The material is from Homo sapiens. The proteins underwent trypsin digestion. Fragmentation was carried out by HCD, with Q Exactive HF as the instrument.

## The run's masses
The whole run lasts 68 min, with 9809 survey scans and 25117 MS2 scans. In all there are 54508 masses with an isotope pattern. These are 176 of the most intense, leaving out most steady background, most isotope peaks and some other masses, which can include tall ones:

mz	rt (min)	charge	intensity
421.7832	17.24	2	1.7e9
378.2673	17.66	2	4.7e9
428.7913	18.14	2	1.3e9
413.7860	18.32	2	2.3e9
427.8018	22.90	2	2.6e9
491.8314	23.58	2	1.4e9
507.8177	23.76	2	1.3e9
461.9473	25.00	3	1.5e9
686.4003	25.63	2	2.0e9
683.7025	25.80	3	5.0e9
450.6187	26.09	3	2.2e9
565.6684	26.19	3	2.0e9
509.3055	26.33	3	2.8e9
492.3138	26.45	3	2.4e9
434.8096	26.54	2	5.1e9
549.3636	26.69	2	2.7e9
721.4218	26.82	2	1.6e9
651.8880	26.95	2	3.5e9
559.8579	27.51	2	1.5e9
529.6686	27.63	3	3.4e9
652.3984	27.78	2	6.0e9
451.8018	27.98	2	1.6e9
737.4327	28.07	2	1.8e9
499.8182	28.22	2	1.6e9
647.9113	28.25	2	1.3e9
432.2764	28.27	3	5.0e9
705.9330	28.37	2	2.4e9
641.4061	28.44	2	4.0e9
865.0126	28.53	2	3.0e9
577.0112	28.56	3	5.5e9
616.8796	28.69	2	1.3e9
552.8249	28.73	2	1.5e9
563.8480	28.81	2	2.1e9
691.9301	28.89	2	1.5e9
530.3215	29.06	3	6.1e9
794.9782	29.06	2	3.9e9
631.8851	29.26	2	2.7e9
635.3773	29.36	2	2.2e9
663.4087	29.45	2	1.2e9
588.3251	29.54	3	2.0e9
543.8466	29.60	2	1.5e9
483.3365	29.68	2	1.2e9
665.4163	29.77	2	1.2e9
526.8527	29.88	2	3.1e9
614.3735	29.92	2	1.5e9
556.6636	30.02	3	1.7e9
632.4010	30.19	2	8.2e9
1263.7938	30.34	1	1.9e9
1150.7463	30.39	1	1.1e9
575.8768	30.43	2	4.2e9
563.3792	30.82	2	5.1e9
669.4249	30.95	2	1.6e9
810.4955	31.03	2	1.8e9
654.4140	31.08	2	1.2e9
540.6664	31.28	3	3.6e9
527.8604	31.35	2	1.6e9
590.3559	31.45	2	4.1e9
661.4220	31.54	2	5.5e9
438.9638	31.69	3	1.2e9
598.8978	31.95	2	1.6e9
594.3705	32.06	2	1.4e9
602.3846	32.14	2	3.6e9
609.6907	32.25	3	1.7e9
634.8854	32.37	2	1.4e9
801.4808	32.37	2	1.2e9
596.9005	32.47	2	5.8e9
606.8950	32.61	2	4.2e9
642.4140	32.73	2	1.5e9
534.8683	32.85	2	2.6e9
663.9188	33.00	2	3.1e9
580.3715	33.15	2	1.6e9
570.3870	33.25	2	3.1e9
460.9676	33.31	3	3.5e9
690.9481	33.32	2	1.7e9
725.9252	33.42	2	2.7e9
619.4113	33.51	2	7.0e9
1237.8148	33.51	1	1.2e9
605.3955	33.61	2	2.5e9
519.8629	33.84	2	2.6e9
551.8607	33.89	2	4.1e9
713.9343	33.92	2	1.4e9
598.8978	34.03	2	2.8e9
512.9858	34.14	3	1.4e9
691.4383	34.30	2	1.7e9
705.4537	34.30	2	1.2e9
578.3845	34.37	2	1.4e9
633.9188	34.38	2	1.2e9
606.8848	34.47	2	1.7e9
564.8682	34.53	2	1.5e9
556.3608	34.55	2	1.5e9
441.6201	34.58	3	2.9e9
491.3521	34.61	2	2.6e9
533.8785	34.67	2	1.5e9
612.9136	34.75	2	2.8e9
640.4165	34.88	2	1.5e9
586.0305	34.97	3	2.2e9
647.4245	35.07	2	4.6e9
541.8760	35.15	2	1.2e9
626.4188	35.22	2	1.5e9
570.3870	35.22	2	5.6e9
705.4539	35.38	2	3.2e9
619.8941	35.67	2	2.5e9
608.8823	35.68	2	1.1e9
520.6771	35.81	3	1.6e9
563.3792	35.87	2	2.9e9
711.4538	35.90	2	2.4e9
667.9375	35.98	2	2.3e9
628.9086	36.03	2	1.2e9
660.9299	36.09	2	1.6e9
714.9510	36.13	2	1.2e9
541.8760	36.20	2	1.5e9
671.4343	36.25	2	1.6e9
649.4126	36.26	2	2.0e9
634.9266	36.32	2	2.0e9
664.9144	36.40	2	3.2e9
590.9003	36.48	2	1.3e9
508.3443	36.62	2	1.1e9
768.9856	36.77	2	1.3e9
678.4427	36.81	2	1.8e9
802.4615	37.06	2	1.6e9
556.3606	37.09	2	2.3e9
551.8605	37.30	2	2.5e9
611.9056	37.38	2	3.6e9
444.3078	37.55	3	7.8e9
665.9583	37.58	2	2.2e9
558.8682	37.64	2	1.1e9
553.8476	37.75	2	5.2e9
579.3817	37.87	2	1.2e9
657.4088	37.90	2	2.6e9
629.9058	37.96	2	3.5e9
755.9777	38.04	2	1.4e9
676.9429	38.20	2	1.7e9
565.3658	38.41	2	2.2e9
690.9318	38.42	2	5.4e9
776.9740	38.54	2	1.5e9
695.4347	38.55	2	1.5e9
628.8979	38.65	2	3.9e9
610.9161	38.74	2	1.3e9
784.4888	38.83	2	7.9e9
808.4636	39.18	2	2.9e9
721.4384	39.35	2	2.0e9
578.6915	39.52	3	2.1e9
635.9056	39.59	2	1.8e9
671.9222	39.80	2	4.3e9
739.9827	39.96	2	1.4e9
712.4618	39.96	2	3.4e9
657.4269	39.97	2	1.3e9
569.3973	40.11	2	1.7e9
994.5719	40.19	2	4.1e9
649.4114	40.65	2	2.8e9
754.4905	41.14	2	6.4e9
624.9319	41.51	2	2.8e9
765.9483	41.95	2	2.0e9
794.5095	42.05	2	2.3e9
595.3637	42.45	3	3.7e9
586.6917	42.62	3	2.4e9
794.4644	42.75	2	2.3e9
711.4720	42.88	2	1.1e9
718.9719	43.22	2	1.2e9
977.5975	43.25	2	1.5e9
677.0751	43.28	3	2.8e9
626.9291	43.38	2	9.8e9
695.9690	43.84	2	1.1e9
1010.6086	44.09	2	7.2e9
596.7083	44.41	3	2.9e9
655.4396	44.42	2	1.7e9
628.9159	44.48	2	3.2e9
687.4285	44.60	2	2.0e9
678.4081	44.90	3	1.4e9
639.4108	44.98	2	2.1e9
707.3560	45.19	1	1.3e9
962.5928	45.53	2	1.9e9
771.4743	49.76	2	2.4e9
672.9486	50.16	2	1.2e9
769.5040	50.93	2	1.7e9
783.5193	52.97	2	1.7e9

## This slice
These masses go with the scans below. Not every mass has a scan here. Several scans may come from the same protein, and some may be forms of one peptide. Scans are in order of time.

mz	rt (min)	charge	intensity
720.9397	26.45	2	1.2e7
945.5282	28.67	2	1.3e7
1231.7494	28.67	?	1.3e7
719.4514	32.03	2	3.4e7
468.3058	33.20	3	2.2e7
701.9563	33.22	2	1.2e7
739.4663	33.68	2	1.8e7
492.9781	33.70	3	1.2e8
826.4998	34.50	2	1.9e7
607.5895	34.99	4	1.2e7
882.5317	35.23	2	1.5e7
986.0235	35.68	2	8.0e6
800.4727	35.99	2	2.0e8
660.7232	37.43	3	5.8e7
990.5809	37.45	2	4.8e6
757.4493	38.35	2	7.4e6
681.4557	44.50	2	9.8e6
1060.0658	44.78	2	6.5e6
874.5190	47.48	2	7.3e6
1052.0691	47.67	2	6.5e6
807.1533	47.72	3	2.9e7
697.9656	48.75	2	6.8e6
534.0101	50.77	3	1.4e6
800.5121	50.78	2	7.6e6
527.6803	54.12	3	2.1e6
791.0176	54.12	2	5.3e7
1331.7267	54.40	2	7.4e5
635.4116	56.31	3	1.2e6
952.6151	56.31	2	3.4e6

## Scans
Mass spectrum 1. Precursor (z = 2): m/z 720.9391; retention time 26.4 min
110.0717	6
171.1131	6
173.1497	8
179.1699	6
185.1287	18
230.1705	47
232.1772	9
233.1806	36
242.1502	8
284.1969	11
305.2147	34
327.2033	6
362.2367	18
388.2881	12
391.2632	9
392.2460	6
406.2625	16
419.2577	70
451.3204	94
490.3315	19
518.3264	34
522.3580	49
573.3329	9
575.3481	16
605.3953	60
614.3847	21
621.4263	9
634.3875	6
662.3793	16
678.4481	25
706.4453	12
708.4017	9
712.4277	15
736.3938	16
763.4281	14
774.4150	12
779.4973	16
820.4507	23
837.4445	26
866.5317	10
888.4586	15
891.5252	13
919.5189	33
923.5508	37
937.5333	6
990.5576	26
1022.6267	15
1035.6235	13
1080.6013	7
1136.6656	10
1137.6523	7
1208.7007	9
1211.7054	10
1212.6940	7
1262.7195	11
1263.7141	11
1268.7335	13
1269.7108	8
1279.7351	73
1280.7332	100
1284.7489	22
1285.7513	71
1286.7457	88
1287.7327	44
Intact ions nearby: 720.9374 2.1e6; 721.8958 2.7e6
Plausible peptides:
1. [TMTpro]-NVGSTGVAK[TMTpro] (confidence 0.99)
Protein: Mediator of RNA polymerase II transcription subunit 1 (MED1, Q15648)
Fragment ions: tag ion = 305.2147 | a1 = 391.2632 | b1 = 419.2577 | y1 = 451.3204 | a2 = 490.3315 | b2 = 518.3264 | y2 = 522.3580 | b3 = 575.3481 | y3 = 621.4263 | a4 = 634.3875 | b4 = 662.3793 | y4 = 678.4481 | parent-NH3++ = 712.4277 | b5 = 763.4281 | y5 = 779.4973 | b6 = 820.4507 | y6 = 866.5317 | a7 = 891.5252 | b7 = 919.5189 | y7 = 923.5508 | b8 = 990.5576 | y8 = 1022.6267

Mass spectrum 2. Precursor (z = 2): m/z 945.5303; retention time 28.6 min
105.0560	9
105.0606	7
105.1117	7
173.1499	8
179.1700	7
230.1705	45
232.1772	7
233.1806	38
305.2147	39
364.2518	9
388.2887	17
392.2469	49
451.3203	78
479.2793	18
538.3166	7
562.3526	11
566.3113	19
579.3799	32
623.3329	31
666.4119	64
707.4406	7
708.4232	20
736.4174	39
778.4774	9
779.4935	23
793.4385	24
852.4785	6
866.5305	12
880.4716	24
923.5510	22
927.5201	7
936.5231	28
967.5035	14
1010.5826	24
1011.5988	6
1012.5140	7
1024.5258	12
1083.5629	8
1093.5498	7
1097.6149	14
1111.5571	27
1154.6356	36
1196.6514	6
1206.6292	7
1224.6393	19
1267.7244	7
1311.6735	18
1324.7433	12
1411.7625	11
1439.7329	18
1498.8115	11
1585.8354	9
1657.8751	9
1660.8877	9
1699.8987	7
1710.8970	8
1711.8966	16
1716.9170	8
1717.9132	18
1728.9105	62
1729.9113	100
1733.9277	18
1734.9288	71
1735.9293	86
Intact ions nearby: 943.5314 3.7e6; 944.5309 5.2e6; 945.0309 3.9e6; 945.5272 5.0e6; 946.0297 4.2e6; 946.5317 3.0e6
Plausible peptides:
1. [TMTpro]-SSSGLGSSGSLSQK[TMTpro] (confidence 0.99)
Protein: Mediator of RNA polymerase II transcription subunit 1 (MED1, Q15648)
Fragment ions: tag ion = 305.2147 | a1 = 364.2518 | b1 = 392.2469 | y1 = 451.3203 | b2 = 479.2793 | a3 = 538.3166 | y2-NH3 = 562.3526 | b3 = 566.3113 | y2 = 579.3799 | b4 = 623.3329 | y3 = 666.4119 | a5 = 708.4232 | b5 = 736.4174 | y4 = 779.4935 | b6 = 793.4385 | a7 = 852.4785 | y5 = 866.5305 | b7 = 880.4716 | y6 = 923.5510 | parent-H2O++ = 936.5231 | b8 = 967.5035 | y7 = 1010.5826 | b9 = 1024.5258 | a10 = 1083.5629 | b10-H2O = 1093.5498 | y8 = 1097.6149 | b10 = 1111.5571 | y9 = 1154.6356 | a11 = 1196.6514 | b11-H2O = 1206.6292 | b11 = 1224.6393 | y10 = 1267.7244 | b12 = 1311.6735 | y11 = 1324.7433 | y12 = 1411.7625 | b13 = 1439.7329 | y13 = 1498.8115

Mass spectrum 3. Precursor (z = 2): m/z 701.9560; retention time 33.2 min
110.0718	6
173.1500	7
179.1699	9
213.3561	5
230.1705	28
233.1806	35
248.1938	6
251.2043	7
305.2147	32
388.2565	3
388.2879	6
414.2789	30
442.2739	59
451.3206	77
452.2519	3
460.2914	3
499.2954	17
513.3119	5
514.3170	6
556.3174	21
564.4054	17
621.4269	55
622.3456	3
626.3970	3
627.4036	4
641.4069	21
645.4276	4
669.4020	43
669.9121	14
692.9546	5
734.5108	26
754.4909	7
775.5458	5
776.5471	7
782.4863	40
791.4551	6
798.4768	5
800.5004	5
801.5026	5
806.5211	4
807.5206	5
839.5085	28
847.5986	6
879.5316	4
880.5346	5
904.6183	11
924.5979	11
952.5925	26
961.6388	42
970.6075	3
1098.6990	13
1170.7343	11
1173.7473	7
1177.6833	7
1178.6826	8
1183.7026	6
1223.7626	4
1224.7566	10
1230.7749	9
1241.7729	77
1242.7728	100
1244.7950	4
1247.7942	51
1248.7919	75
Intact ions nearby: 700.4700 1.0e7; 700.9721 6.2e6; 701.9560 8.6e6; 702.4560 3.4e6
Plausible peptides:
1. [TMTpro]-HGGLLGIK[TMTpro] (confidence 0.99)
Protein: TATA-binding protein-associated factor 172 (BTAF1, O14981)
Fragment ions: imm. H = 110.0718 | tag ion = 305.2147 | a1 = 414.2789 | b1 = 442.2739 | y1 = 451.3206 | b2 = 499.2954 | b3 = 556.3174 | y2 = 564.4054 | y3 = 621.4269 | a4 = 641.4069 | b4 = 669.4020 | parent-H2O++ = 692.9546 | y4 = 734.5108 | a5 = 754.4909 | b5 = 782.4863 | b6 = 839.5085 | y5 = 847.5986 | y6 = 904.6183 | a7 = 924.5979 | b7 = 952.5925 | y7 = 961.6388

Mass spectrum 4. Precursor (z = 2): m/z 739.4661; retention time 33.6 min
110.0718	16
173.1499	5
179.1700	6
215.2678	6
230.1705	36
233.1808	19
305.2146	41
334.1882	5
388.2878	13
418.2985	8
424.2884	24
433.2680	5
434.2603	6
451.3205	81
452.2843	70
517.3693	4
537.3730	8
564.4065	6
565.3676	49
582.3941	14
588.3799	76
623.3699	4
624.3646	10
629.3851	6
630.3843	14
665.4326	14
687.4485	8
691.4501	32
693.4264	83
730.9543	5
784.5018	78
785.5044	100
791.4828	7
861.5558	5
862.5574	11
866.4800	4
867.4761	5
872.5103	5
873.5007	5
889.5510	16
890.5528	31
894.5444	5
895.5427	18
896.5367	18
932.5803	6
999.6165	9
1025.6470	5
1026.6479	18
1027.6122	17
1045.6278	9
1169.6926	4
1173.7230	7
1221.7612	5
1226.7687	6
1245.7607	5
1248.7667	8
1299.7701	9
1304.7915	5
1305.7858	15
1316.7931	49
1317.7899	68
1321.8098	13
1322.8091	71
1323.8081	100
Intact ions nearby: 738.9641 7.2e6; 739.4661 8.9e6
Plausible peptides:
1. [TMTpro]-FLQPVHK[TMTpro] with an M+1 precursor (confidence 0.99)
Protein: Protein transport protein Sec23B (SEC23B, Q15437)
Fragment ions: imm. H = 110.0718 | tag ion = 305.2146 | int. PVH = 334.1882 | a1 = 424.2884 | y1 = 451.3205 | b1 = 452.2843 | a2 = 537.3730 | b2 = 565.3676 | y2 = 588.3799 | a3 = 665.4326 | y3 = 687.4485 | b3 = 693.4264 | y4 = 784.5018 | y4 isotope = 785.5044 | a5 = 861.5558 | a5 isotope = 862.5574 | b5 = 889.5510 | b5 isotope = 890.5528 | y6 = 1025.6470 | y6 isotope = 1026.6479

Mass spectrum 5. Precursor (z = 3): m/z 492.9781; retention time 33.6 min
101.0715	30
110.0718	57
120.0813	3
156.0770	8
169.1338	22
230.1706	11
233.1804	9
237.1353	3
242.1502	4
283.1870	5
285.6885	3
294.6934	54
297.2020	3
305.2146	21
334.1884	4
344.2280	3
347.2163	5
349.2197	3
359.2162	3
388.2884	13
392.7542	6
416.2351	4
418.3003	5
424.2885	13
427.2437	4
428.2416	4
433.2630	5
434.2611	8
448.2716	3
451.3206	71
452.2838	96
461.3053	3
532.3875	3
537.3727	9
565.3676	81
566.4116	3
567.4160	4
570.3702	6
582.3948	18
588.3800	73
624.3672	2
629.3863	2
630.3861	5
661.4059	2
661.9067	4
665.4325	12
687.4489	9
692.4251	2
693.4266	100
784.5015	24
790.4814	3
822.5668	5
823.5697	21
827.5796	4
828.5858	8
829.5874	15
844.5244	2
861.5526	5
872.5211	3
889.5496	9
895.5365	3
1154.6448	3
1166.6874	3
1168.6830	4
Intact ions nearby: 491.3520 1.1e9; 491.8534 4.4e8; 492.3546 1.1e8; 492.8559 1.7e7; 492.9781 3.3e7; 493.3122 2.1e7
Plausible peptides:
1. [TMTpro]-FLQPVHK[TMTpro] (confidence 0.99)
Protein: Protein transport protein Sec23B (SEC23B, Q15437)
Fragment ions: imm. Q = 101.0715 | imm. H = 110.0718 | imm. F = 120.0813 | int. VH = 237.1353 | int. LQ = 242.1502 | y2++ = 294.6934 | tag ion = 305.2146 | int. PVH = 334.1884 | y3++ = 344.2280 | y4++ = 392.7542 | a1 = 424.2885 | y5-NH3++ = 448.2716 | y1 = 451.3206 | b1 = 452.2838 | a2 = 537.3727 | b2 = 565.3676 | y2-H2O = 570.3702 | y2 = 588.3800 | a3 = 665.4325 | y3 = 687.4489 | b3 = 693.4266 | y4 = 784.5015 | b4 = 790.4814 | a5 = 861.5526 | b5-NH3 = 872.5211 | b5 = 889.5496 | y5-NH3 = 895.5365

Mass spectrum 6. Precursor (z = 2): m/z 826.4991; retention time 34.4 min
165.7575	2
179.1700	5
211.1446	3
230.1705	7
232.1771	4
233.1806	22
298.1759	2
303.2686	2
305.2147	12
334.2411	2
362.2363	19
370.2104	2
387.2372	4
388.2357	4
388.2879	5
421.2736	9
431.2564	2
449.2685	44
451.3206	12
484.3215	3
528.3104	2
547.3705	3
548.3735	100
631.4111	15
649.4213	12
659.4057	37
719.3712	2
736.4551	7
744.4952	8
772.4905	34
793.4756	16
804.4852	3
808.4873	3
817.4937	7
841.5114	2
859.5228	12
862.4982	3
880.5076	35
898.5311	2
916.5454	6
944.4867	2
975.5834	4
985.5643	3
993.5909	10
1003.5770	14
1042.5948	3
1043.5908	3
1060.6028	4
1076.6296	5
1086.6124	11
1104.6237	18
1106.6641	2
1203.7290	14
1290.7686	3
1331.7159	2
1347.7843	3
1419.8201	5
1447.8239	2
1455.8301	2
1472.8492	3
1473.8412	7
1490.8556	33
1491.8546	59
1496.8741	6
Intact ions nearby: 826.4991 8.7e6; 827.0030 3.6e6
Plausible peptides:
1. [TMTpro]-GSPLISGSTPK[TMTpro] (confidence 0.99)
Protein: Mediator of RNA polymerase II transcription subunit 1 (MED1, Q15648)
Fragment ions: int. PL = 211.1446 | int. SPL = 298.1759 | tag ion = 305.2147 | a1 = 334.2411 | b1 = 362.2363 | y5-H2O++ = 388.2357 | a2 = 421.2736 | b2-H2O = 431.2564 | b2 = 449.2685 | y1 = 451.3206 | b3-H2O = 528.3104 | y2 = 548.3735 | y3-H2O = 631.4111 | y3 = 649.4213 | b4 = 659.4057 | y4 = 736.4551 | a5 = 744.4952 | b5 = 772.4905 | y5 = 793.4756 | parent-H2O++ = 817.4937 | b6-H2O = 841.5114 | b6 = 859.5228 | y6-H2O = 862.4982 | y6 = 880.5076 | b7-H2O = 898.5311 | b7 = 916.5454 | y7-H2O = 975.5834 | b8-H2O = 985.5643 | y7 = 993.5909 | b8 = 1003.5770 | a9 = 1076.6296 | b9-H2O = 1086.6124 | b9 = 1104.6237 | y9 = 1203.7290 | y10 = 1290.7686

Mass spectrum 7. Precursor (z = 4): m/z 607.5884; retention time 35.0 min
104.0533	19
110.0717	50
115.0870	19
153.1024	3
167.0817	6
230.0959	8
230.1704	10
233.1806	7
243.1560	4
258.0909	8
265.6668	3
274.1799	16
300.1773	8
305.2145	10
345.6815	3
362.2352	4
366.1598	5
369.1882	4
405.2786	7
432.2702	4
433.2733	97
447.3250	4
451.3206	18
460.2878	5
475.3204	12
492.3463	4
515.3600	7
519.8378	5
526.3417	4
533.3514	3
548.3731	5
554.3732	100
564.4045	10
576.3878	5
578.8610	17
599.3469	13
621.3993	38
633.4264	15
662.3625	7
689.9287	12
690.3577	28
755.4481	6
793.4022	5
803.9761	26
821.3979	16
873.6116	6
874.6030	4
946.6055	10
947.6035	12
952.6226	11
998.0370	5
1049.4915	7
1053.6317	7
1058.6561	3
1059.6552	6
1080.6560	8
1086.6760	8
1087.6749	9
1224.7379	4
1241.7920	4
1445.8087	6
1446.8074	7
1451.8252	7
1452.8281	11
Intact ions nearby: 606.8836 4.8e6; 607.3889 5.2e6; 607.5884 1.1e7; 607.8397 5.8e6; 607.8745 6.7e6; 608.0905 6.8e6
Plausible peptides:
1. [TMTpro]-QPC[Carbamidomethyl]MPMHPDRPLVIK[TMTpro] (confidence 0.99)
Protein: Signal transducer and activator of transcription 3 (STAT3, P40763)
Fragment ions: imm. M = 104.0533 | imm. H = 110.0717 | int. PC[Carbamidomethyl]-CO = 230.0959 | int. PC[Carbamidomethyl] = 258.0909 | tag ion = 305.2145 | int. PMH = 366.1598 | int. PDR = 369.1882 | a1 = 405.2786 | b1 = 433.2733 | y1 = 451.3206 | y9+++ = 460.2878 | y6++ = 515.3600 | y2 = 564.4045 | y8++ = 621.3993 | a3 = 662.3625 | y9++ = 689.9287 | b3 = 690.3577 | y10++ = 755.4481 | a4 = 793.4022 | y11++ = 803.9761 | b4 = 821.3979 | y5 = 873.6116 | y14++ = 998.0370 | b6 = 1049.4915 | y8 = 1241.7920

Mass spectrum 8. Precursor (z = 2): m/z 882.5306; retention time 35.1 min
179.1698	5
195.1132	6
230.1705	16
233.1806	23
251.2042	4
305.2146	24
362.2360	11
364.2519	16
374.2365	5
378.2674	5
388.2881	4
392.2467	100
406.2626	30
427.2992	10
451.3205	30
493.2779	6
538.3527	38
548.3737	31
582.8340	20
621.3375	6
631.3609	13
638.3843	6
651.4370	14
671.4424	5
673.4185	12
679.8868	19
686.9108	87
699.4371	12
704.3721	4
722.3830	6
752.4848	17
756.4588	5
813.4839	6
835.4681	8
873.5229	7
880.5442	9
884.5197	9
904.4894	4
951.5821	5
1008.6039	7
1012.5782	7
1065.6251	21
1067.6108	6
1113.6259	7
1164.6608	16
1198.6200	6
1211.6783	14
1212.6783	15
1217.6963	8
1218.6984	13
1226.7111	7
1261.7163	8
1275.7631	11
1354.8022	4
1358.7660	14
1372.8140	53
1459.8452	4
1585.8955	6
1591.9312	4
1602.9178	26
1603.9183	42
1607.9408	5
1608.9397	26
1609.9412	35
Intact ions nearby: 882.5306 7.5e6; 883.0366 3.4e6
Plausible peptides:
1. [TMTpro]-SPPLGGAQTISK[TMTpro] (confidence 0.99)
Protein: Friend leukemia integration 1 transcription factor (FLI1, Q01543)
Fragment ions: int. PP = 195.1132 | tag ion = 305.2146 | a1 = 364.2519 | b1 = 392.2467 | y1 = 451.3205 | int. PPLGGA = 493.2779 | y2 = 538.3527 | y10++ = 638.3843 | y3 = 651.4370 | a4 = 671.4424 | y11++ = 686.9108 | b4 = 699.4371 | y4 = 752.4848 | b5 = 756.4588 | b6 = 813.4839 | parent-H2O++ = 873.5229 | y5 = 880.5442 | b7 = 884.5197 | y6 = 951.5821 | y7 = 1008.6039 | b8 = 1012.5782 | y8 = 1065.6251 | b9 = 1113.6259 | b10 = 1226.7111 | y10 = 1275.7631 | y11-H2O = 1354.8022 | y11 = 1372.8140

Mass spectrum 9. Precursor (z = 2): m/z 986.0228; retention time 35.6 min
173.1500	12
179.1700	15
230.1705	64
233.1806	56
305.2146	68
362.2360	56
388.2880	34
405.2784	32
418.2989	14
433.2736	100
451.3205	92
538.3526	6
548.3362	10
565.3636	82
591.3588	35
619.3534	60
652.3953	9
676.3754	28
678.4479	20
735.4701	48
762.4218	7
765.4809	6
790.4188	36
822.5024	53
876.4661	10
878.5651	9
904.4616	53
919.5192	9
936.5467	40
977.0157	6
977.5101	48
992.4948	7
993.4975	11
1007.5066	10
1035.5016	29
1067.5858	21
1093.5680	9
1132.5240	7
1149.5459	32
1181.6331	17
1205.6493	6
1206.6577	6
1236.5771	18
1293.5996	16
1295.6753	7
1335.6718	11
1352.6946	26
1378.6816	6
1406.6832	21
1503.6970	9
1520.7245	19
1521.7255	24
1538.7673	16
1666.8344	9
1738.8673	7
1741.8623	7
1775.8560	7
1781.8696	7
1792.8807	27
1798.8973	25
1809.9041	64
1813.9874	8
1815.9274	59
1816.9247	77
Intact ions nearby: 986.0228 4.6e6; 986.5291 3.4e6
Plausible peptides:
1. [TMTpro]-GAWGNNMNSGLNK[TMTpro] (confidence 0.99)
Protein: Friend leukemia integration 1 transcription factor (FLI1, Q01543)
Fragment ions: tag ion = 305.2146 | b1 = 362.2360 | a2 = 405.2784 | b2 = 433.2736 | y1 = 451.3205 | y2-NH3 = 548.3362 | y2 = 565.3636 | a3 = 591.3588 | b3 = 619.3534 | b4 = 676.3754 | y3 = 678.4479 | y4 = 735.4701 | a5 = 762.4218 | b5 = 790.4188 | y5 = 822.5024 | a6 = 876.4661 | b6 = 904.4616 | y6-NH3 = 919.5192 | y6 = 936.5467 | parent-H2O++ = 977.0157 | parent-NH3++ = 977.5101 | a7 = 1007.5066 | b7 = 1035.5016 | y7 = 1067.5858 | b8-NH3 = 1132.5240 | b8 = 1149.5459 | y8 = 1181.6331 | b9 = 1236.5771 | b10 = 1293.5996 | y9 = 1295.6753 | y10-NH3 = 1335.6718 | y10 = 1352.6946 | a11 = 1378.6816 | b11 = 1406.6832 | b12-NH3 = 1503.6970 | b12 = 1520.7245 | b12 isotope = 1521.7255 | y11 = 1538.7673

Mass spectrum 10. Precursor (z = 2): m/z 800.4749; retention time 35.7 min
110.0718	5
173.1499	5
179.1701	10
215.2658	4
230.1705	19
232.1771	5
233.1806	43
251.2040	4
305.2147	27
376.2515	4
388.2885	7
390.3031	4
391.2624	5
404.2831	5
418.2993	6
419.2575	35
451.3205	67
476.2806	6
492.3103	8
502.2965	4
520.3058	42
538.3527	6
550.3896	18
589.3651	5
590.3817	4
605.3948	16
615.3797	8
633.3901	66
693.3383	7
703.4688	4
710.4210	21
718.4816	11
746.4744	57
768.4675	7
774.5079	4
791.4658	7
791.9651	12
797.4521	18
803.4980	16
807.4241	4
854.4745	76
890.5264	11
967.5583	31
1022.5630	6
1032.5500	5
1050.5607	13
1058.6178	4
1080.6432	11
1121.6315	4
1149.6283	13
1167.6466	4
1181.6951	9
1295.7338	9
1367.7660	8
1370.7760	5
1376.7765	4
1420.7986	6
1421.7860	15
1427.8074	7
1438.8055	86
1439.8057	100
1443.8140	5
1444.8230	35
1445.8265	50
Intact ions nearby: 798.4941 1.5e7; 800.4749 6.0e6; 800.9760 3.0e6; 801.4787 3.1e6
Plausible peptides:
1. [TMTpro]-NTLIGSC[Carbamidomethyl]VK[TMTpro] (confidence 0.99)
Protein: Mediator of RNA polymerase II transcription subunit 1 (MED1, Q15648)
Fragment ions: tag ion = 305.2147 | a1 = 391.2624 | b1 = 419.2575 | y1 = 451.3205 | a2 = 492.3103 | b2-H2O = 502.2965 | b2 = 520.3058 | y2 = 550.3896 | a3 = 605.3948 | b3-H2O = 615.3797 | b3 = 633.3901 | y3 = 710.4210 | a4 = 718.4816 | b4 = 746.4744 | parent-H2O++ = 791.4658 | parent-NH3++ = 791.9651 | y4 = 797.4521 | b5 = 803.4980 | y5 = 854.4745 | b6 = 890.5264 | y6 = 967.5583 | a7 = 1022.5630 | b7-H2O = 1032.5500 | b7 = 1050.5607 | y7 = 1080.6432 | a8 = 1121.6315 | b8 = 1149.6283 | y8 = 1181.6951

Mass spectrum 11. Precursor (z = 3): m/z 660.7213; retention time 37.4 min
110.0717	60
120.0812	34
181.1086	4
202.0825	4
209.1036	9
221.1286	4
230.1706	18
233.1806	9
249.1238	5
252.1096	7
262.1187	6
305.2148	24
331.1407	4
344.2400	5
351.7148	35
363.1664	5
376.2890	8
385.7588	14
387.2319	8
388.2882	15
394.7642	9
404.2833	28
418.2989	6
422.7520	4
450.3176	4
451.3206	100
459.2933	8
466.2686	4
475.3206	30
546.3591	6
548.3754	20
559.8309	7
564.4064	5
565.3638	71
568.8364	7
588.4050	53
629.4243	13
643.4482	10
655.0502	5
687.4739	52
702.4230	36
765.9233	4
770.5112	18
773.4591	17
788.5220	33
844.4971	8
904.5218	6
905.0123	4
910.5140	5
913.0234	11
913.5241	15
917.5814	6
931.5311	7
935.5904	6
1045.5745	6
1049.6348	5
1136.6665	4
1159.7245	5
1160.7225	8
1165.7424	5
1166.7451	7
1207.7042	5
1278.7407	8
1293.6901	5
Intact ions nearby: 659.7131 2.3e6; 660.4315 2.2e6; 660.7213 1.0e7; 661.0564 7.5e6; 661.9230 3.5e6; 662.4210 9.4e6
Plausible peptides:
1. [TMTpro]-VALVTFNSAAHNK[TMTpro] (confidence 0.99)
Protein: Cullin-associated NEDD8-dissociated protein 1 (CAND1, Q86VP6)
Fragment ions: imm. H = 110.0717 | imm. F = 120.0812 | int. AH-CO = 181.1086 | int. NS = 202.0825 | int. AH = 209.1036 | int. TF-CO = 221.1286 | int. TF = 249.1238 | int. HN = 252.1096 | int. FN = 262.1187 | tag ion = 305.2148 | y3++ = 351.7148 | int. TFN = 363.1664 | a1 = 376.2890 | y4++ = 387.2319 | b1 = 404.2833 | y5++ = 422.7520 | y1 = 451.3206 | y6++ = 466.2686 | b2 = 475.3206 | y2 = 565.3638 | b3 = 588.4050 | parent-NH3+++ = 655.0502 | b4 = 687.4739 | y3 = 702.4230 | b5-H2O = 770.5112 | y4 = 773.4591 | b5 = 788.5220 | y5 = 844.4971 | y6-H2O = 913.5241 | b6-H2O = 917.5814 | y6 = 931.5311 | b6 = 935.5904 | y7 = 1045.5745 | b7 = 1049.6348 | b8 = 1136.6665 | b9 = 1207.7042 | b10 = 1278.7407 | y9 = 1293.6901

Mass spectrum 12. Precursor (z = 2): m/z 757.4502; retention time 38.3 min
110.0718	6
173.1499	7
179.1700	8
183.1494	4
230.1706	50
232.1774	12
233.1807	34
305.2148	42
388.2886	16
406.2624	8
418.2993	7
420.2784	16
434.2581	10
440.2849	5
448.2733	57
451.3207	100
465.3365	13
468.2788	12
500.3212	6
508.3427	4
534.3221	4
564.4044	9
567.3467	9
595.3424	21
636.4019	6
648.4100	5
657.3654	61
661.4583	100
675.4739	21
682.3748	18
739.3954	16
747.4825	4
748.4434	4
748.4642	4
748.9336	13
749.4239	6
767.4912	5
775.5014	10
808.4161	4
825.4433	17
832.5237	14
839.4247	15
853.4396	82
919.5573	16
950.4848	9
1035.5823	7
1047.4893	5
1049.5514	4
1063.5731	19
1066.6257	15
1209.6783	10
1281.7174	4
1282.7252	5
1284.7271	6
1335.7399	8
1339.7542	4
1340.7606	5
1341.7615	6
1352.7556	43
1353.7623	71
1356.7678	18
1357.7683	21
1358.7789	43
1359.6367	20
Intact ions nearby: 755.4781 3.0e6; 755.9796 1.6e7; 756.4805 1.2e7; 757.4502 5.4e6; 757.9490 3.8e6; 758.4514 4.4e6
Plausible peptides:
1. [TMTpro]-E[Methyl]FSGNPIK[TMTpro] (confidence 0.90)
Protein: RNA-binding protein FUS (FUS, P35637)
Fragment ions: tag ion = 305.2148 | a1 = 420.2784 | b1 = 448.2733 | y1 = 451.3207 | y2 = 564.4044 | a2 = 567.3467 | b2 = 595.3424 | y3 = 661.4583 | b3 = 682.3748 | b4 = 739.3954 | parent-H2O++ = 748.4434 | parent-NH3++ = 748.9336 | y4 = 775.5014 | a5 = 825.4433 | y5 = 832.5237 | b5 = 853.4396 | y6 = 919.5573 | b6 = 950.4848 | a7 = 1035.5823 | b7 = 1063.5731 | y7 = 1066.6257

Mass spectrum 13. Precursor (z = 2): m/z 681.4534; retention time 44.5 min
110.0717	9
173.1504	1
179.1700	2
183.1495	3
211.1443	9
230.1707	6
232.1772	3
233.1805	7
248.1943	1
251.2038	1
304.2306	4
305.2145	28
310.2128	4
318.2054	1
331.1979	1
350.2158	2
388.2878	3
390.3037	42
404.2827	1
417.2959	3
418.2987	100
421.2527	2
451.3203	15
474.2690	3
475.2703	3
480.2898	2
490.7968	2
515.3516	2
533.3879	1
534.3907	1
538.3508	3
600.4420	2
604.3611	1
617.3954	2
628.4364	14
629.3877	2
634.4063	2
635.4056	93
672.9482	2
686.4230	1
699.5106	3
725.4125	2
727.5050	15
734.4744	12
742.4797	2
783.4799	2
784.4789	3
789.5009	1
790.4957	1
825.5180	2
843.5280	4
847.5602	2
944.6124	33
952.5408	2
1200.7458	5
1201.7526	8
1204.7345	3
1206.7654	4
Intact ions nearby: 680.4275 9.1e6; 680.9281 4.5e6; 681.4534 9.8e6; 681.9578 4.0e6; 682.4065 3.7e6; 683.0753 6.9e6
Plausible peptides:
1. [TMTpro]-IPLVPSK[TMTpro] (confidence 0.50)
2. [TMTpro]-LPLVPSK[TMTpro] (confidence 0.50)
Protein: DNA-binding protein RFX5 (RFX5, P48382) (or a close relative)
Fragment ions (first sequence): int. PL-CO = 183.1495 | int. PL = 211.1443 | tag ion = 305.2145 | int. PLV = 310.2128 | a1 = 390.3037 | b1 = 418.2987 | y1 = 451.3203 | b2 = 515.3516 | y2 = 538.3508 | a3 = 600.4420 | y3-H2O = 617.3954 | b3 = 628.4364 | y3 = 635.4056 | parent-NH3++ = 672.9482 | a4 = 699.5106 | b4 = 727.5050 | y4 = 734.4744 | y5 = 847.5602 | y6 = 944.6124

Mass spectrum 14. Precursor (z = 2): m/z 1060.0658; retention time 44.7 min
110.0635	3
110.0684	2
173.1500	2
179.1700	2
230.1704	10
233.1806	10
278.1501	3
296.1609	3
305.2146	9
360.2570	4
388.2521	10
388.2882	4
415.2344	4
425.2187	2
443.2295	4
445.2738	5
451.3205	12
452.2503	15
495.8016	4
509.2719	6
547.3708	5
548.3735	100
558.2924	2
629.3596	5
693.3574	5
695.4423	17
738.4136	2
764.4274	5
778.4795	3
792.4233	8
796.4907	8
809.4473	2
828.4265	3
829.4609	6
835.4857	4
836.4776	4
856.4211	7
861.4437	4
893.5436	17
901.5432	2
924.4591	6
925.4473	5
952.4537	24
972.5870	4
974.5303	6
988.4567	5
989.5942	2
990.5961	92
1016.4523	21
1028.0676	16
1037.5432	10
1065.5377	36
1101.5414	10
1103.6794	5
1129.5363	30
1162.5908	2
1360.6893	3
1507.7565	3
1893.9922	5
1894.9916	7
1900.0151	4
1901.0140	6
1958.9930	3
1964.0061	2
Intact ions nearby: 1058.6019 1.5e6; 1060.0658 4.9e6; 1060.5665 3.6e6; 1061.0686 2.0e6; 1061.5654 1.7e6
Plausible peptides:
1. [TMTpro]-M[Oxidation]GPSYC[Carbamidomethyl]LPPTFPK[TMTpro] (confidence 0.99)
Protein: Phosphoribosylformylglycinamidine synthase (PFAS, O15067)
Fragment ions: int. PPT-H2O = 278.1501 | int. PPT = 296.1609 | tag ion = 305.2146 | int. PPTF = 443.2295 | b2-CH4SO = 445.2738 | y1 = 451.3205 | b1 = 452.2503 | y6++ = 495.8016 | b2 = 509.2719 | y2 = 548.3735 | b4-CH4SO = 629.3596 | b4 = 693.3574 | y3 = 695.4423 | y4-H2O = 778.4795 | b5-CH4SO = 792.4233 | y4 = 796.4907 | a5 = 828.4265 | b5 = 856.4211 | y5 = 893.5436 | b6-CH4SO = 952.4537 | y6-H2O = 972.5870 | a6 = 988.4567 | y6 = 990.5961 | b6 = 1016.4523 | parent-CH4SO++ = 1028.0676 | b7-CH4SO = 1065.5377 | a7 = 1101.5414 | y7 = 1103.6794 | b7 = 1129.5363 | b8-CH4SO = 1162.5908 | b10-CH4SO = 1360.6893 | b11-CH4SO = 1507.7565

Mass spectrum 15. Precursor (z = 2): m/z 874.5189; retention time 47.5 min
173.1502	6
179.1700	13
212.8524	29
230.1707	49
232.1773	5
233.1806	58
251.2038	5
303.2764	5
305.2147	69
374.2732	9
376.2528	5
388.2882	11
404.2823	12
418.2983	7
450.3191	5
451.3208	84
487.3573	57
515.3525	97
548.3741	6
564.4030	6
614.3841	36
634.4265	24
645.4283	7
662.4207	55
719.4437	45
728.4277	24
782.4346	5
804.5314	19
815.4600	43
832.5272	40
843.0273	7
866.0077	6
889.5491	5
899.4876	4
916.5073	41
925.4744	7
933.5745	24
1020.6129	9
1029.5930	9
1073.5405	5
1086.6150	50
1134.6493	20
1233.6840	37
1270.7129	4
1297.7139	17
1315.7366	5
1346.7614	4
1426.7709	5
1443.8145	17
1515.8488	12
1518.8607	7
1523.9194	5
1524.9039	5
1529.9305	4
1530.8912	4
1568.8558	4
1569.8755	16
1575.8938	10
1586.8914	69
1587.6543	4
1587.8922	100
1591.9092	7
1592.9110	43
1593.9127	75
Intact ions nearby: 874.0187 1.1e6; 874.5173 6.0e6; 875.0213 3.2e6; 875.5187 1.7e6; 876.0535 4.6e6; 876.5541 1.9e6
Plausible peptides:
1. [TMTpro]-PIFGLTSNYK[TMTpro] (confidence 0.99)
Protein: Protein IWS1 homolog (IWS1, Q96ST2)
Fragment ions: tag ion = 305.2147 | a1 = 374.2732 | y1 = 451.3208 | a2 = 487.3573 | b2 = 515.3525 | y2 = 614.3841 | a3 = 634.4265 | b3 = 662.4207 | b4 = 719.4437 | y3 = 728.4277 | a5 = 804.5314 | y4 = 815.4600 | b5 = 832.5272 | parent-NH3++ = 866.0077 | y5-NH3 = 899.4876 | y5 = 916.5073 | b6 = 933.5745 | b7 = 1020.6129 | y6 = 1029.5930 | y7 = 1086.6150 | b8 = 1134.6493 | y8 = 1233.6840 | b9 = 1297.7139 | y9 = 1346.7614

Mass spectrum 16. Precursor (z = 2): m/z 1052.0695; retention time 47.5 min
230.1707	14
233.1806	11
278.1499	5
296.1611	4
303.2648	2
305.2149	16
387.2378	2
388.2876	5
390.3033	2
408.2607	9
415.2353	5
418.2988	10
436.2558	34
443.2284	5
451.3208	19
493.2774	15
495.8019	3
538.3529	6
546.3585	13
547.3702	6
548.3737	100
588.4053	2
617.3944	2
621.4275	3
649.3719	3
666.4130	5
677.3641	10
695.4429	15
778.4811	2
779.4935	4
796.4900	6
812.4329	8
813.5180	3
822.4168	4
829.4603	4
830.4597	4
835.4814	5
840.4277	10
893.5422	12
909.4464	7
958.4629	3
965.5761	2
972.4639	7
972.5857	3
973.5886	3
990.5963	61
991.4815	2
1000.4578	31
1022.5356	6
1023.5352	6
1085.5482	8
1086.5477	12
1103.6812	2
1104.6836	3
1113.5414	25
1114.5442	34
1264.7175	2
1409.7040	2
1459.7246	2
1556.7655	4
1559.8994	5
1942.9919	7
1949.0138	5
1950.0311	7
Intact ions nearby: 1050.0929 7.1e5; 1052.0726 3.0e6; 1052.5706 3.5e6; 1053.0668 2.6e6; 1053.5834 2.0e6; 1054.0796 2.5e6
Against scan 14, the neutral mass is about 15.99 Da lighter. Recurring here: that scan's y1, y2, y3, y4, y5, y6, y6++ and y7. Shifted by that mass: scan 14's b1 to 436.2558, b2 to 493.2774, b4 to 677.3641, b5 to 840.4277, b6 to 1000.4578.
Plausible peptides:
1. [TMTpro]-MGPSYC[Carbamidomethyl]LPPTFPK[TMTpro] (confidence 0.99)
Protein: Phosphoribosylformylglycinamidine synthase (PFAS, O15067)
Fragment ions: int. PPT-H2O = 278.1499 | int. PPT = 296.1611 | tag ion = 305.2149 | a1 = 408.2607 | b1 = 436.2558 | int. PPTF = 443.2284 | y1 = 451.3208 | b2 = 493.2774 | y6++ = 495.8019 | y2 = 548.3737 | a4 = 649.3719 | b4 = 677.3641 | y3 = 695.4429 | y4-H2O = 778.4811 | y4 = 796.4900 | a5 = 812.4329 | b5-H2O = 822.4168 | b5 = 840.4277 | y5 = 893.5422 | a6 = 972.4639 | y6-H2O = 972.5857 | y6-H2O isotope = 973.5886 | y6 = 990.5963 | b6 = 1000.4578 | a7 = 1085.5482 | y7 = 1103.6812 | b7 = 1113.5414 | b7 isotope = 1114.5442

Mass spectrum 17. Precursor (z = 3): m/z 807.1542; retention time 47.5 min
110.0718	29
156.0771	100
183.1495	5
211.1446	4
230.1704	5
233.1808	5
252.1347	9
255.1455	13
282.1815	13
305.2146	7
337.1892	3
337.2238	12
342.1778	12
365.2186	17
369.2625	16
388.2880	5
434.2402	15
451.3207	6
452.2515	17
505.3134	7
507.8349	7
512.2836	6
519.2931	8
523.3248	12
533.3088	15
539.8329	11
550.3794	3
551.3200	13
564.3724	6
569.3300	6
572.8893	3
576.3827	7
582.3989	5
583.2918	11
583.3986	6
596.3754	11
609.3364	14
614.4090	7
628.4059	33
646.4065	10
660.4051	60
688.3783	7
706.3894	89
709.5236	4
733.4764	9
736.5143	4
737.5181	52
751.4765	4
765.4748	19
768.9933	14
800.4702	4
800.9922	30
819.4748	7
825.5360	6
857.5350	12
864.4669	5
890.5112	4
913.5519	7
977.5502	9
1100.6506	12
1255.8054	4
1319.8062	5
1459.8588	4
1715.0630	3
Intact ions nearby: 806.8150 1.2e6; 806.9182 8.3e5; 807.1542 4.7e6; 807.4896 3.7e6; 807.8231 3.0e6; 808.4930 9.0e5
Plausible peptides:
1. [TMTpro]-K[TMTpro]PPM[Oxidation]LQPLALPPGLSVH (confidence 0.99)
Protein: Phosphoribosylformylglycinamidine synthase (PFAS, O15067)
Fragment ions: imm. H = 110.0718 | y1 = 156.0771 | int. PL-CO = 183.1495 | int. PL = 211.1446 | int. PPG = 252.1347 | y2 = 255.1455 | int. PLA = 282.1815 | tag ion = 305.2146 | y3 = 342.1778 | int. LPPG = 365.2186 | b1++ = 369.2625 | int. PPGLS = 452.2515 | y5 = 512.2836 | b4++ = 539.8329 | int. PPGLSV = 551.3200 | int. PPM[Oxidation]LQ = 583.2918 | b5++ = 596.3754 | y6 = 609.3364 | b6++ = 660.4051 | y7-H2O = 688.3783 | y7 = 706.3894 | a1 = 709.5236 | b1 = 737.5181 | b8++ = 765.4748 | b9++ = 800.9922 | y8 = 819.4748 | b10++ = 857.5350 | y9 = 890.5112 | y11 = 1100.6506 | b6-CH4SO = 1255.8054 | b6 = 1319.8062

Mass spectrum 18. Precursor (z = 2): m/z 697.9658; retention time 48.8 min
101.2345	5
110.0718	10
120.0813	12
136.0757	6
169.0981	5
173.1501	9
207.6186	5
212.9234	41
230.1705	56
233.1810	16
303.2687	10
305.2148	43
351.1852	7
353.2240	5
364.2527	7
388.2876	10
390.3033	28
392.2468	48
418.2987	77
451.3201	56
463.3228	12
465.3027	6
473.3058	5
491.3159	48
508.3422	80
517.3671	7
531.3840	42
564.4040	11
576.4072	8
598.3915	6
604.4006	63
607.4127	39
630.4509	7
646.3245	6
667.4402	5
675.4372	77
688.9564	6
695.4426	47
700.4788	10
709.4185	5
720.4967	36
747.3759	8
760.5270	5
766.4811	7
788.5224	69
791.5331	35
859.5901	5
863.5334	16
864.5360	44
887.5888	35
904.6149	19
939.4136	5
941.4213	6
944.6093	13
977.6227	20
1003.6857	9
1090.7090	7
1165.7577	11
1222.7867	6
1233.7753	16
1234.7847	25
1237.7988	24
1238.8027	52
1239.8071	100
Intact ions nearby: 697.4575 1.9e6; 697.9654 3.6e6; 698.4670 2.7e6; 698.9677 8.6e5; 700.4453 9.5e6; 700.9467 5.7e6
Plausible peptides:
1. [TMTpro]-SVLALVGK[TMTpro] (confidence 0.99)
Protein: Cytoglobin (CYGB, Q8WWM9)
Fragment ions: tag ion = 305.2148 | a1 = 364.2527 | b1 = 392.2468 | y1 = 451.3201 | a2 = 463.3228 | b2-H2O = 473.3058 | b2 = 491.3159 | y2 = 508.3422 | a3 = 576.4072 | b3 = 604.4006 | y3 = 607.4127 | b4 = 675.4372 | parent-H2O++ = 688.9564 | y4 = 720.4967 | a5 = 760.5270 | b5 = 788.5224 | y5 = 791.5331 | a6 = 859.5901 | b6 = 887.5888 | y6 = 904.6149 | b7 = 944.6093 | y7 = 1003.6857

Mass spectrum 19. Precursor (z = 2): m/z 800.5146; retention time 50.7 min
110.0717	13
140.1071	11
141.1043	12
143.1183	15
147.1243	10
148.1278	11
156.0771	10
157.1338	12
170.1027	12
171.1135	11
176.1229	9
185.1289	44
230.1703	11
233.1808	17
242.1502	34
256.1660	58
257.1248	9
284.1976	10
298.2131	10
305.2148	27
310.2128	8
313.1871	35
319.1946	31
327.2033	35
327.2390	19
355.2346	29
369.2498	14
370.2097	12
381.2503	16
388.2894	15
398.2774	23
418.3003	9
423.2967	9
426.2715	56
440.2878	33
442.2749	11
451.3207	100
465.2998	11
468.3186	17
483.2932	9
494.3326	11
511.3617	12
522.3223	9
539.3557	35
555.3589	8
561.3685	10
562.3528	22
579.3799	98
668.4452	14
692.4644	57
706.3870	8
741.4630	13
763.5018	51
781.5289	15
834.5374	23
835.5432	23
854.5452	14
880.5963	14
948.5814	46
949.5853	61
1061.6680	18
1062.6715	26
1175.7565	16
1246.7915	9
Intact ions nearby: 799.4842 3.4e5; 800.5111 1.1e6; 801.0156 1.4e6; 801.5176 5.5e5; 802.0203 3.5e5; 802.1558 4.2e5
Plausible peptides:
1. LAAVALINAAIQK[TMTpro] (confidence 0.99)
Protein: Ras GTPase-activating-like protein IQGAP1 (IQGAP1, P46940)
Fragment ions: int. AV-CO = 143.1183 | a2 = 157.1338 | int. AV = 171.1135 | b2 = 185.1289 | int. IQ = 242.1502 | b3 = 256.1660 | int. NAA = 257.1248 | int. VAL = 284.1976 | int. ALI = 298.2131 | tag ion = 305.2148 | int. AIQ = 313.1871 | a4 = 327.2390 | b4 = 355.2346 | int. INAA = 370.2097 | a5 = 398.2774 | b5 = 426.2715 | y1 = 451.3207 | a6 = 511.3617 | b6 = 539.3557 | y2-H2O = 561.3685 | y2-NH3 = 562.3528 | y2 = 579.3799 | y3 = 692.4644 | y4 = 763.5018 | y5 = 834.5374 | y5 isotope = 835.5432 | y6 = 948.5814 | y7 = 1061.6680

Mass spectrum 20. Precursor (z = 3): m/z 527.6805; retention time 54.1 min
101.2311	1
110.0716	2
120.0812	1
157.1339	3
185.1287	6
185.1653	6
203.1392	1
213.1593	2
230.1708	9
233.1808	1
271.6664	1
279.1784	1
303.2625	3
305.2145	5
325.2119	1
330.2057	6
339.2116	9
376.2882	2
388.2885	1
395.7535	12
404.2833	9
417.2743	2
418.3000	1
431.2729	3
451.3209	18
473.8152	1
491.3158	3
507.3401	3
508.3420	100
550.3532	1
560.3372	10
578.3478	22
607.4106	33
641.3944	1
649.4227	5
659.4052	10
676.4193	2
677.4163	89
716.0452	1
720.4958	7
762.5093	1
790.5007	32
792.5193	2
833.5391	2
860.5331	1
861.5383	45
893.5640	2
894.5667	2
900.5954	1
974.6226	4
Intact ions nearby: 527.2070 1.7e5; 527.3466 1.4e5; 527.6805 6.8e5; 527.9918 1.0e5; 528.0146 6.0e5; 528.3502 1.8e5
Relative to scan 18, the neutral mass is about 186.10 Da heavier. The peaks in common include scan 18's y1, y2, y3 and y4. Moved by the same mass: scan 18's b1 to 578.3478 (b3 here), b2 to 677.4163 (b4 here), b3 to 790.5007 (b5 here), b4 to 861.5383 (b6 here), b5 to 974.6226 (b7 here).
Plausible peptides:
1. [TMTpro]-VSSVLALVGK[TMTpro] (confidence 0.99)
Protein: Cytoglobin (CYGB, Q8WWM9)
Fragment ions: int. LA-CO = 157.1339 | int. LA = 185.1287 | int. VL-CO = 185.1653 | int. VL = 213.1593 | tag ion = 305.2145 | a1 = 376.2882 | b1 = 404.2833 | y1 = 451.3209 | b2 = 491.3158 | y2 = 508.3420 | a3 = 550.3532 | b3-H2O = 560.3372 | b3 = 578.3478 | y3 = 607.4106 | a4 = 649.4227 | b4-H2O = 659.4052 | b4 = 677.4163 | y4 = 720.4958 | a5 = 762.5093 | b5 = 790.5007 | a6 = 833.5391 | b6 = 861.5383 | b7 = 974.6226

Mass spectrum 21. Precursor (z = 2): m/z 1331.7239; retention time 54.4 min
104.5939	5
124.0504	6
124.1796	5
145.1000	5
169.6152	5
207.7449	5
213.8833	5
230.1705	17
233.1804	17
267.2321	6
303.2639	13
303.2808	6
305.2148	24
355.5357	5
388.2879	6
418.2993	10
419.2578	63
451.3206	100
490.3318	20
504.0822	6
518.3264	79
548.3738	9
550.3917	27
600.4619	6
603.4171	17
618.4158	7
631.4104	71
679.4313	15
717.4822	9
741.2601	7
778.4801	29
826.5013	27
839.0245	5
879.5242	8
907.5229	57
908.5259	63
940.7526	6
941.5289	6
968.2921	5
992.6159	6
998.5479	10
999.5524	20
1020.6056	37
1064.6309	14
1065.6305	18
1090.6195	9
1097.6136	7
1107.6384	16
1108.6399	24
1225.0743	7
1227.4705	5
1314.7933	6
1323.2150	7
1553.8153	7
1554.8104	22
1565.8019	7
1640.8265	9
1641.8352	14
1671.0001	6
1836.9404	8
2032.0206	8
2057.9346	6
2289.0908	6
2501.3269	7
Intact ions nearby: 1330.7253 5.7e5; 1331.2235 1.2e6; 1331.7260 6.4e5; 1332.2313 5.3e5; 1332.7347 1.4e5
Plausible peptides:
1. [TMTpro]-NVIFEISPTEEVGDFEVK[TMTpro] with an M+2 precursor (confidence 0.99)
Protein: Ras GTPase-activating-like protein IQGAP1 (IQGAP1, P46940)
Fragment ions: tag ion = 305.2148 | b1 = 419.2578 | y1 = 451.3206 | a2 = 490.3318 | b2 = 518.3264 | y2 = 550.3917 | a3 = 603.4171 | b3 = 631.4104 | y3 = 679.4313 | b4 = 778.4801 | y4 = 826.5013 | a5 = 879.5242 | b5 = 907.5229 | b5 isotope = 908.5259 | y5 = 941.5289 | a6 = 992.6159 | y6 = 998.5479 | y6 isotope = 999.5524 | b6 = 1020.6056 | b7-NH3 = 1090.6195 | y7 = 1097.6136 | b7 = 1107.6384 | b7 isotope = 1108.6399 | y11 = 1553.8153 | y11 isotope = 1554.8104 | y12 = 1640.8265 | y12 isotope = 1641.8352

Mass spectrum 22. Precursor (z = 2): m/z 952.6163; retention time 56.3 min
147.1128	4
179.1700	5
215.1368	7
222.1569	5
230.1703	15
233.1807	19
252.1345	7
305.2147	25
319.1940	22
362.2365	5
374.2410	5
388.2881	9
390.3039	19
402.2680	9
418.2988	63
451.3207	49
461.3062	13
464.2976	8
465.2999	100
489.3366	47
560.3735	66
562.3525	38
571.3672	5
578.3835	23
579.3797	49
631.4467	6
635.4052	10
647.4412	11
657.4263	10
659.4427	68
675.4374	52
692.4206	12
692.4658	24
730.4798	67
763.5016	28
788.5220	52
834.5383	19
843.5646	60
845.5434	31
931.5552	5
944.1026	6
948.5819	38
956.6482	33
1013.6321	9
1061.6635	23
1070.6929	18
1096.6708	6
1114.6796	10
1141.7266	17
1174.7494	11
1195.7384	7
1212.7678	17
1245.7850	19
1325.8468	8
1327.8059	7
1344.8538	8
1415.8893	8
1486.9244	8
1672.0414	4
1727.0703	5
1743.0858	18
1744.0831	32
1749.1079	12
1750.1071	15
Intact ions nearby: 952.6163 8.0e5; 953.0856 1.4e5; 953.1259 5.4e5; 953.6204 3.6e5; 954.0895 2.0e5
Relative to scan 19, this peptide measures about 304.20 Da heavier. Recurring here: scan 19's y1, y2, y3, y4, y5, y6 and y7. Moved by the same mass: that scan's b2 to 489.3366, b3 to 560.3735, b4 to 659.4427, b5 to 730.4798, b6 to 843.5646.
Plausible peptides:
1. [TMTpro]-LAAVALINAAIQK[TMTpro] (confidence 0.99)
Protein: Ras GTPase-activating-like protein IQGAP1 (IQGAP1, P46940)
Fragment ions: tag ion = 305.2147 | a1 = 390.3039 | b1 = 418.2988 | y1 = 451.3207 | b2 = 489.3366 | b3 = 560.3735 | y2-NH3 = 562.3525 | y2 = 579.3797 | a4 = 631.4467 | b4 = 659.4427 | y3-NH3 = 675.4374 | y3 = 692.4658 | b5 = 730.4798 | y4 = 763.5016 | y5 = 834.5383 | b6 = 843.5646 | y6-NH3 = 931.5552 | parent-NH3++ = 944.1026 | y6 = 948.5819 | b7 = 956.6482 | y7 = 1061.6635 | b8 = 1070.6929 | b9 = 1141.7266 | y8 = 1174.7494 | b10-NH3 = 1195.7384 | b10 = 1212.7678 | y9 = 1245.7850 | b11 = 1325.8468 | y10 = 1344.8538 | y11 = 1415.8893 | y12 = 1486.9244

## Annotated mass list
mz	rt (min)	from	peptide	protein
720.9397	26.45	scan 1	[TMTpro]-NVGSTGVAK[TMTpro]	MED1
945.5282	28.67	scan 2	[TMTpro]-SSSGLGSSGSLSQK[TMTpro]	MED1
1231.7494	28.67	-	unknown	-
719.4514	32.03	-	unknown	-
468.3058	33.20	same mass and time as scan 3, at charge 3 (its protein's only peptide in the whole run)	[TMTpro]-HGGLLGIK[TMTpro]	BTAF1 (rests on one peptide)
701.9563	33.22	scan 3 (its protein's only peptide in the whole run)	[TMTpro]-HGGLLGIK[TMTpro]	BTAF1 (rests on one peptide)
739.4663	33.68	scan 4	[TMTpro]-FLQPVHK[TMTpro] with an M+1 precursor	SEC23B
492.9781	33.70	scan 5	[TMTpro]-FLQPVHK[TMTpro]	SEC23B
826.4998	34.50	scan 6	[TMTpro]-GSPLISGSTPK[TMTpro]	MED1
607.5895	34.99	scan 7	[TMTpro]-QPC[Carbamidomethyl]MPMHPDRPLVIK[TMTpro]	STAT3
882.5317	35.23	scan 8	[TMTpro]-SPPLGGAQTISK[TMTpro]	FLI1
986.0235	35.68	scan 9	[TMTpro]-GAWGNNMNSGLNK[TMTpro]	FLI1
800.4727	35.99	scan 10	[TMTpro]-NTLIGSC[Carbamidomethyl]VK[TMTpro]	MED1
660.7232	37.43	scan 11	[TMTpro]-VALVTFNSAAHNK[TMTpro]	CAND1
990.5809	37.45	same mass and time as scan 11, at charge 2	[TMTpro]-VALVTFNSAAHNK[TMTpro]	CAND1
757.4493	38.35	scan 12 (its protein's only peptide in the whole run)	[TMTpro]-E[Methyl]FSGNPIK[TMTpro]	FUS (rests on one peptide)
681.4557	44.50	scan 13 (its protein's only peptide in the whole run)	[TMTpro]-IPLVPSK[TMTpro] (I or L uncertain)	RFX5 (or a close relative) (rests on one peptide)
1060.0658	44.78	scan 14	[TMTpro]-M[Oxidation]GPSYC[Carbamidomethyl]LPPTFPK[TMTpro]	PFAS
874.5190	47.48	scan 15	[TMTpro]-PIFGLTSNYK[TMTpro]	IWS1
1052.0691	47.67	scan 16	[TMTpro]-MGPSYC[Carbamidomethyl]LPPTFPK[TMTpro]	PFAS
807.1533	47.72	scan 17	[TMTpro]-K[TMTpro]PPM[Oxidation]LQPLALPPGLSVH	PFAS
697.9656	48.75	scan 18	[TMTpro]-SVLALVGK[TMTpro]	CYGB
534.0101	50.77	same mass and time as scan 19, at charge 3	LAAVALINAAIQK[TMTpro]	IQGAP1
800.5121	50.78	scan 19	LAAVALINAAIQK[TMTpro]	IQGAP1
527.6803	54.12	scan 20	[TMTpro]-VSSVLALVGK[TMTpro]	CYGB
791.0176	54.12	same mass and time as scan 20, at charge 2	[TMTpro]-VSSVLALVGK[TMTpro]	CYGB
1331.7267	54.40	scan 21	[TMTpro]-NVIFEISPTEEVGDFEVK[TMTpro] with an M+2 precursor	IQGAP1
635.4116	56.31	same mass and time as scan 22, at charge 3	[TMTpro]-LAAVALINAAIQK[TMTpro]	IQGAP1
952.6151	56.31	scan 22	[TMTpro]-LAAVALINAAIQK[TMTpro]	IQGAP1

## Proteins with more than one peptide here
- Scans 1, 2, 6 and 10: 4 peptides of Mediator of RNA polymerase II transcription subunit 1 (MED1, Q15648). These scans cover residues 418-426, 1245-1258, 1383-1391 and 1432-1442 of its 1581 residues.
- Scans 8 and 9: 2 peptides of Friend leukemia integration 1 transcription factor (FLI1, Q01543). These scans cover residues 228-252 of its 452 residues.
- Scans 14, 16 and 17: 2 peptides of Phosphoribosylformylglycinamidine synthase (PFAS, O15067). These scans cover residues 646-662 and 1039-1051 of its 1338 residues.
- Scans 18 and 20: 2 peptides of Cytoglobin (CYGB, Q8WWM9). These scans cover residues 102-111 of its 190 residues.
- Scans 19, 21 and 22: 2 peptides of Ras GTPase-activating-like protein IQGAP1 (IQGAP1, P46940). These scans cover residues 389-401 and 1587-1604 of its 1657 residues.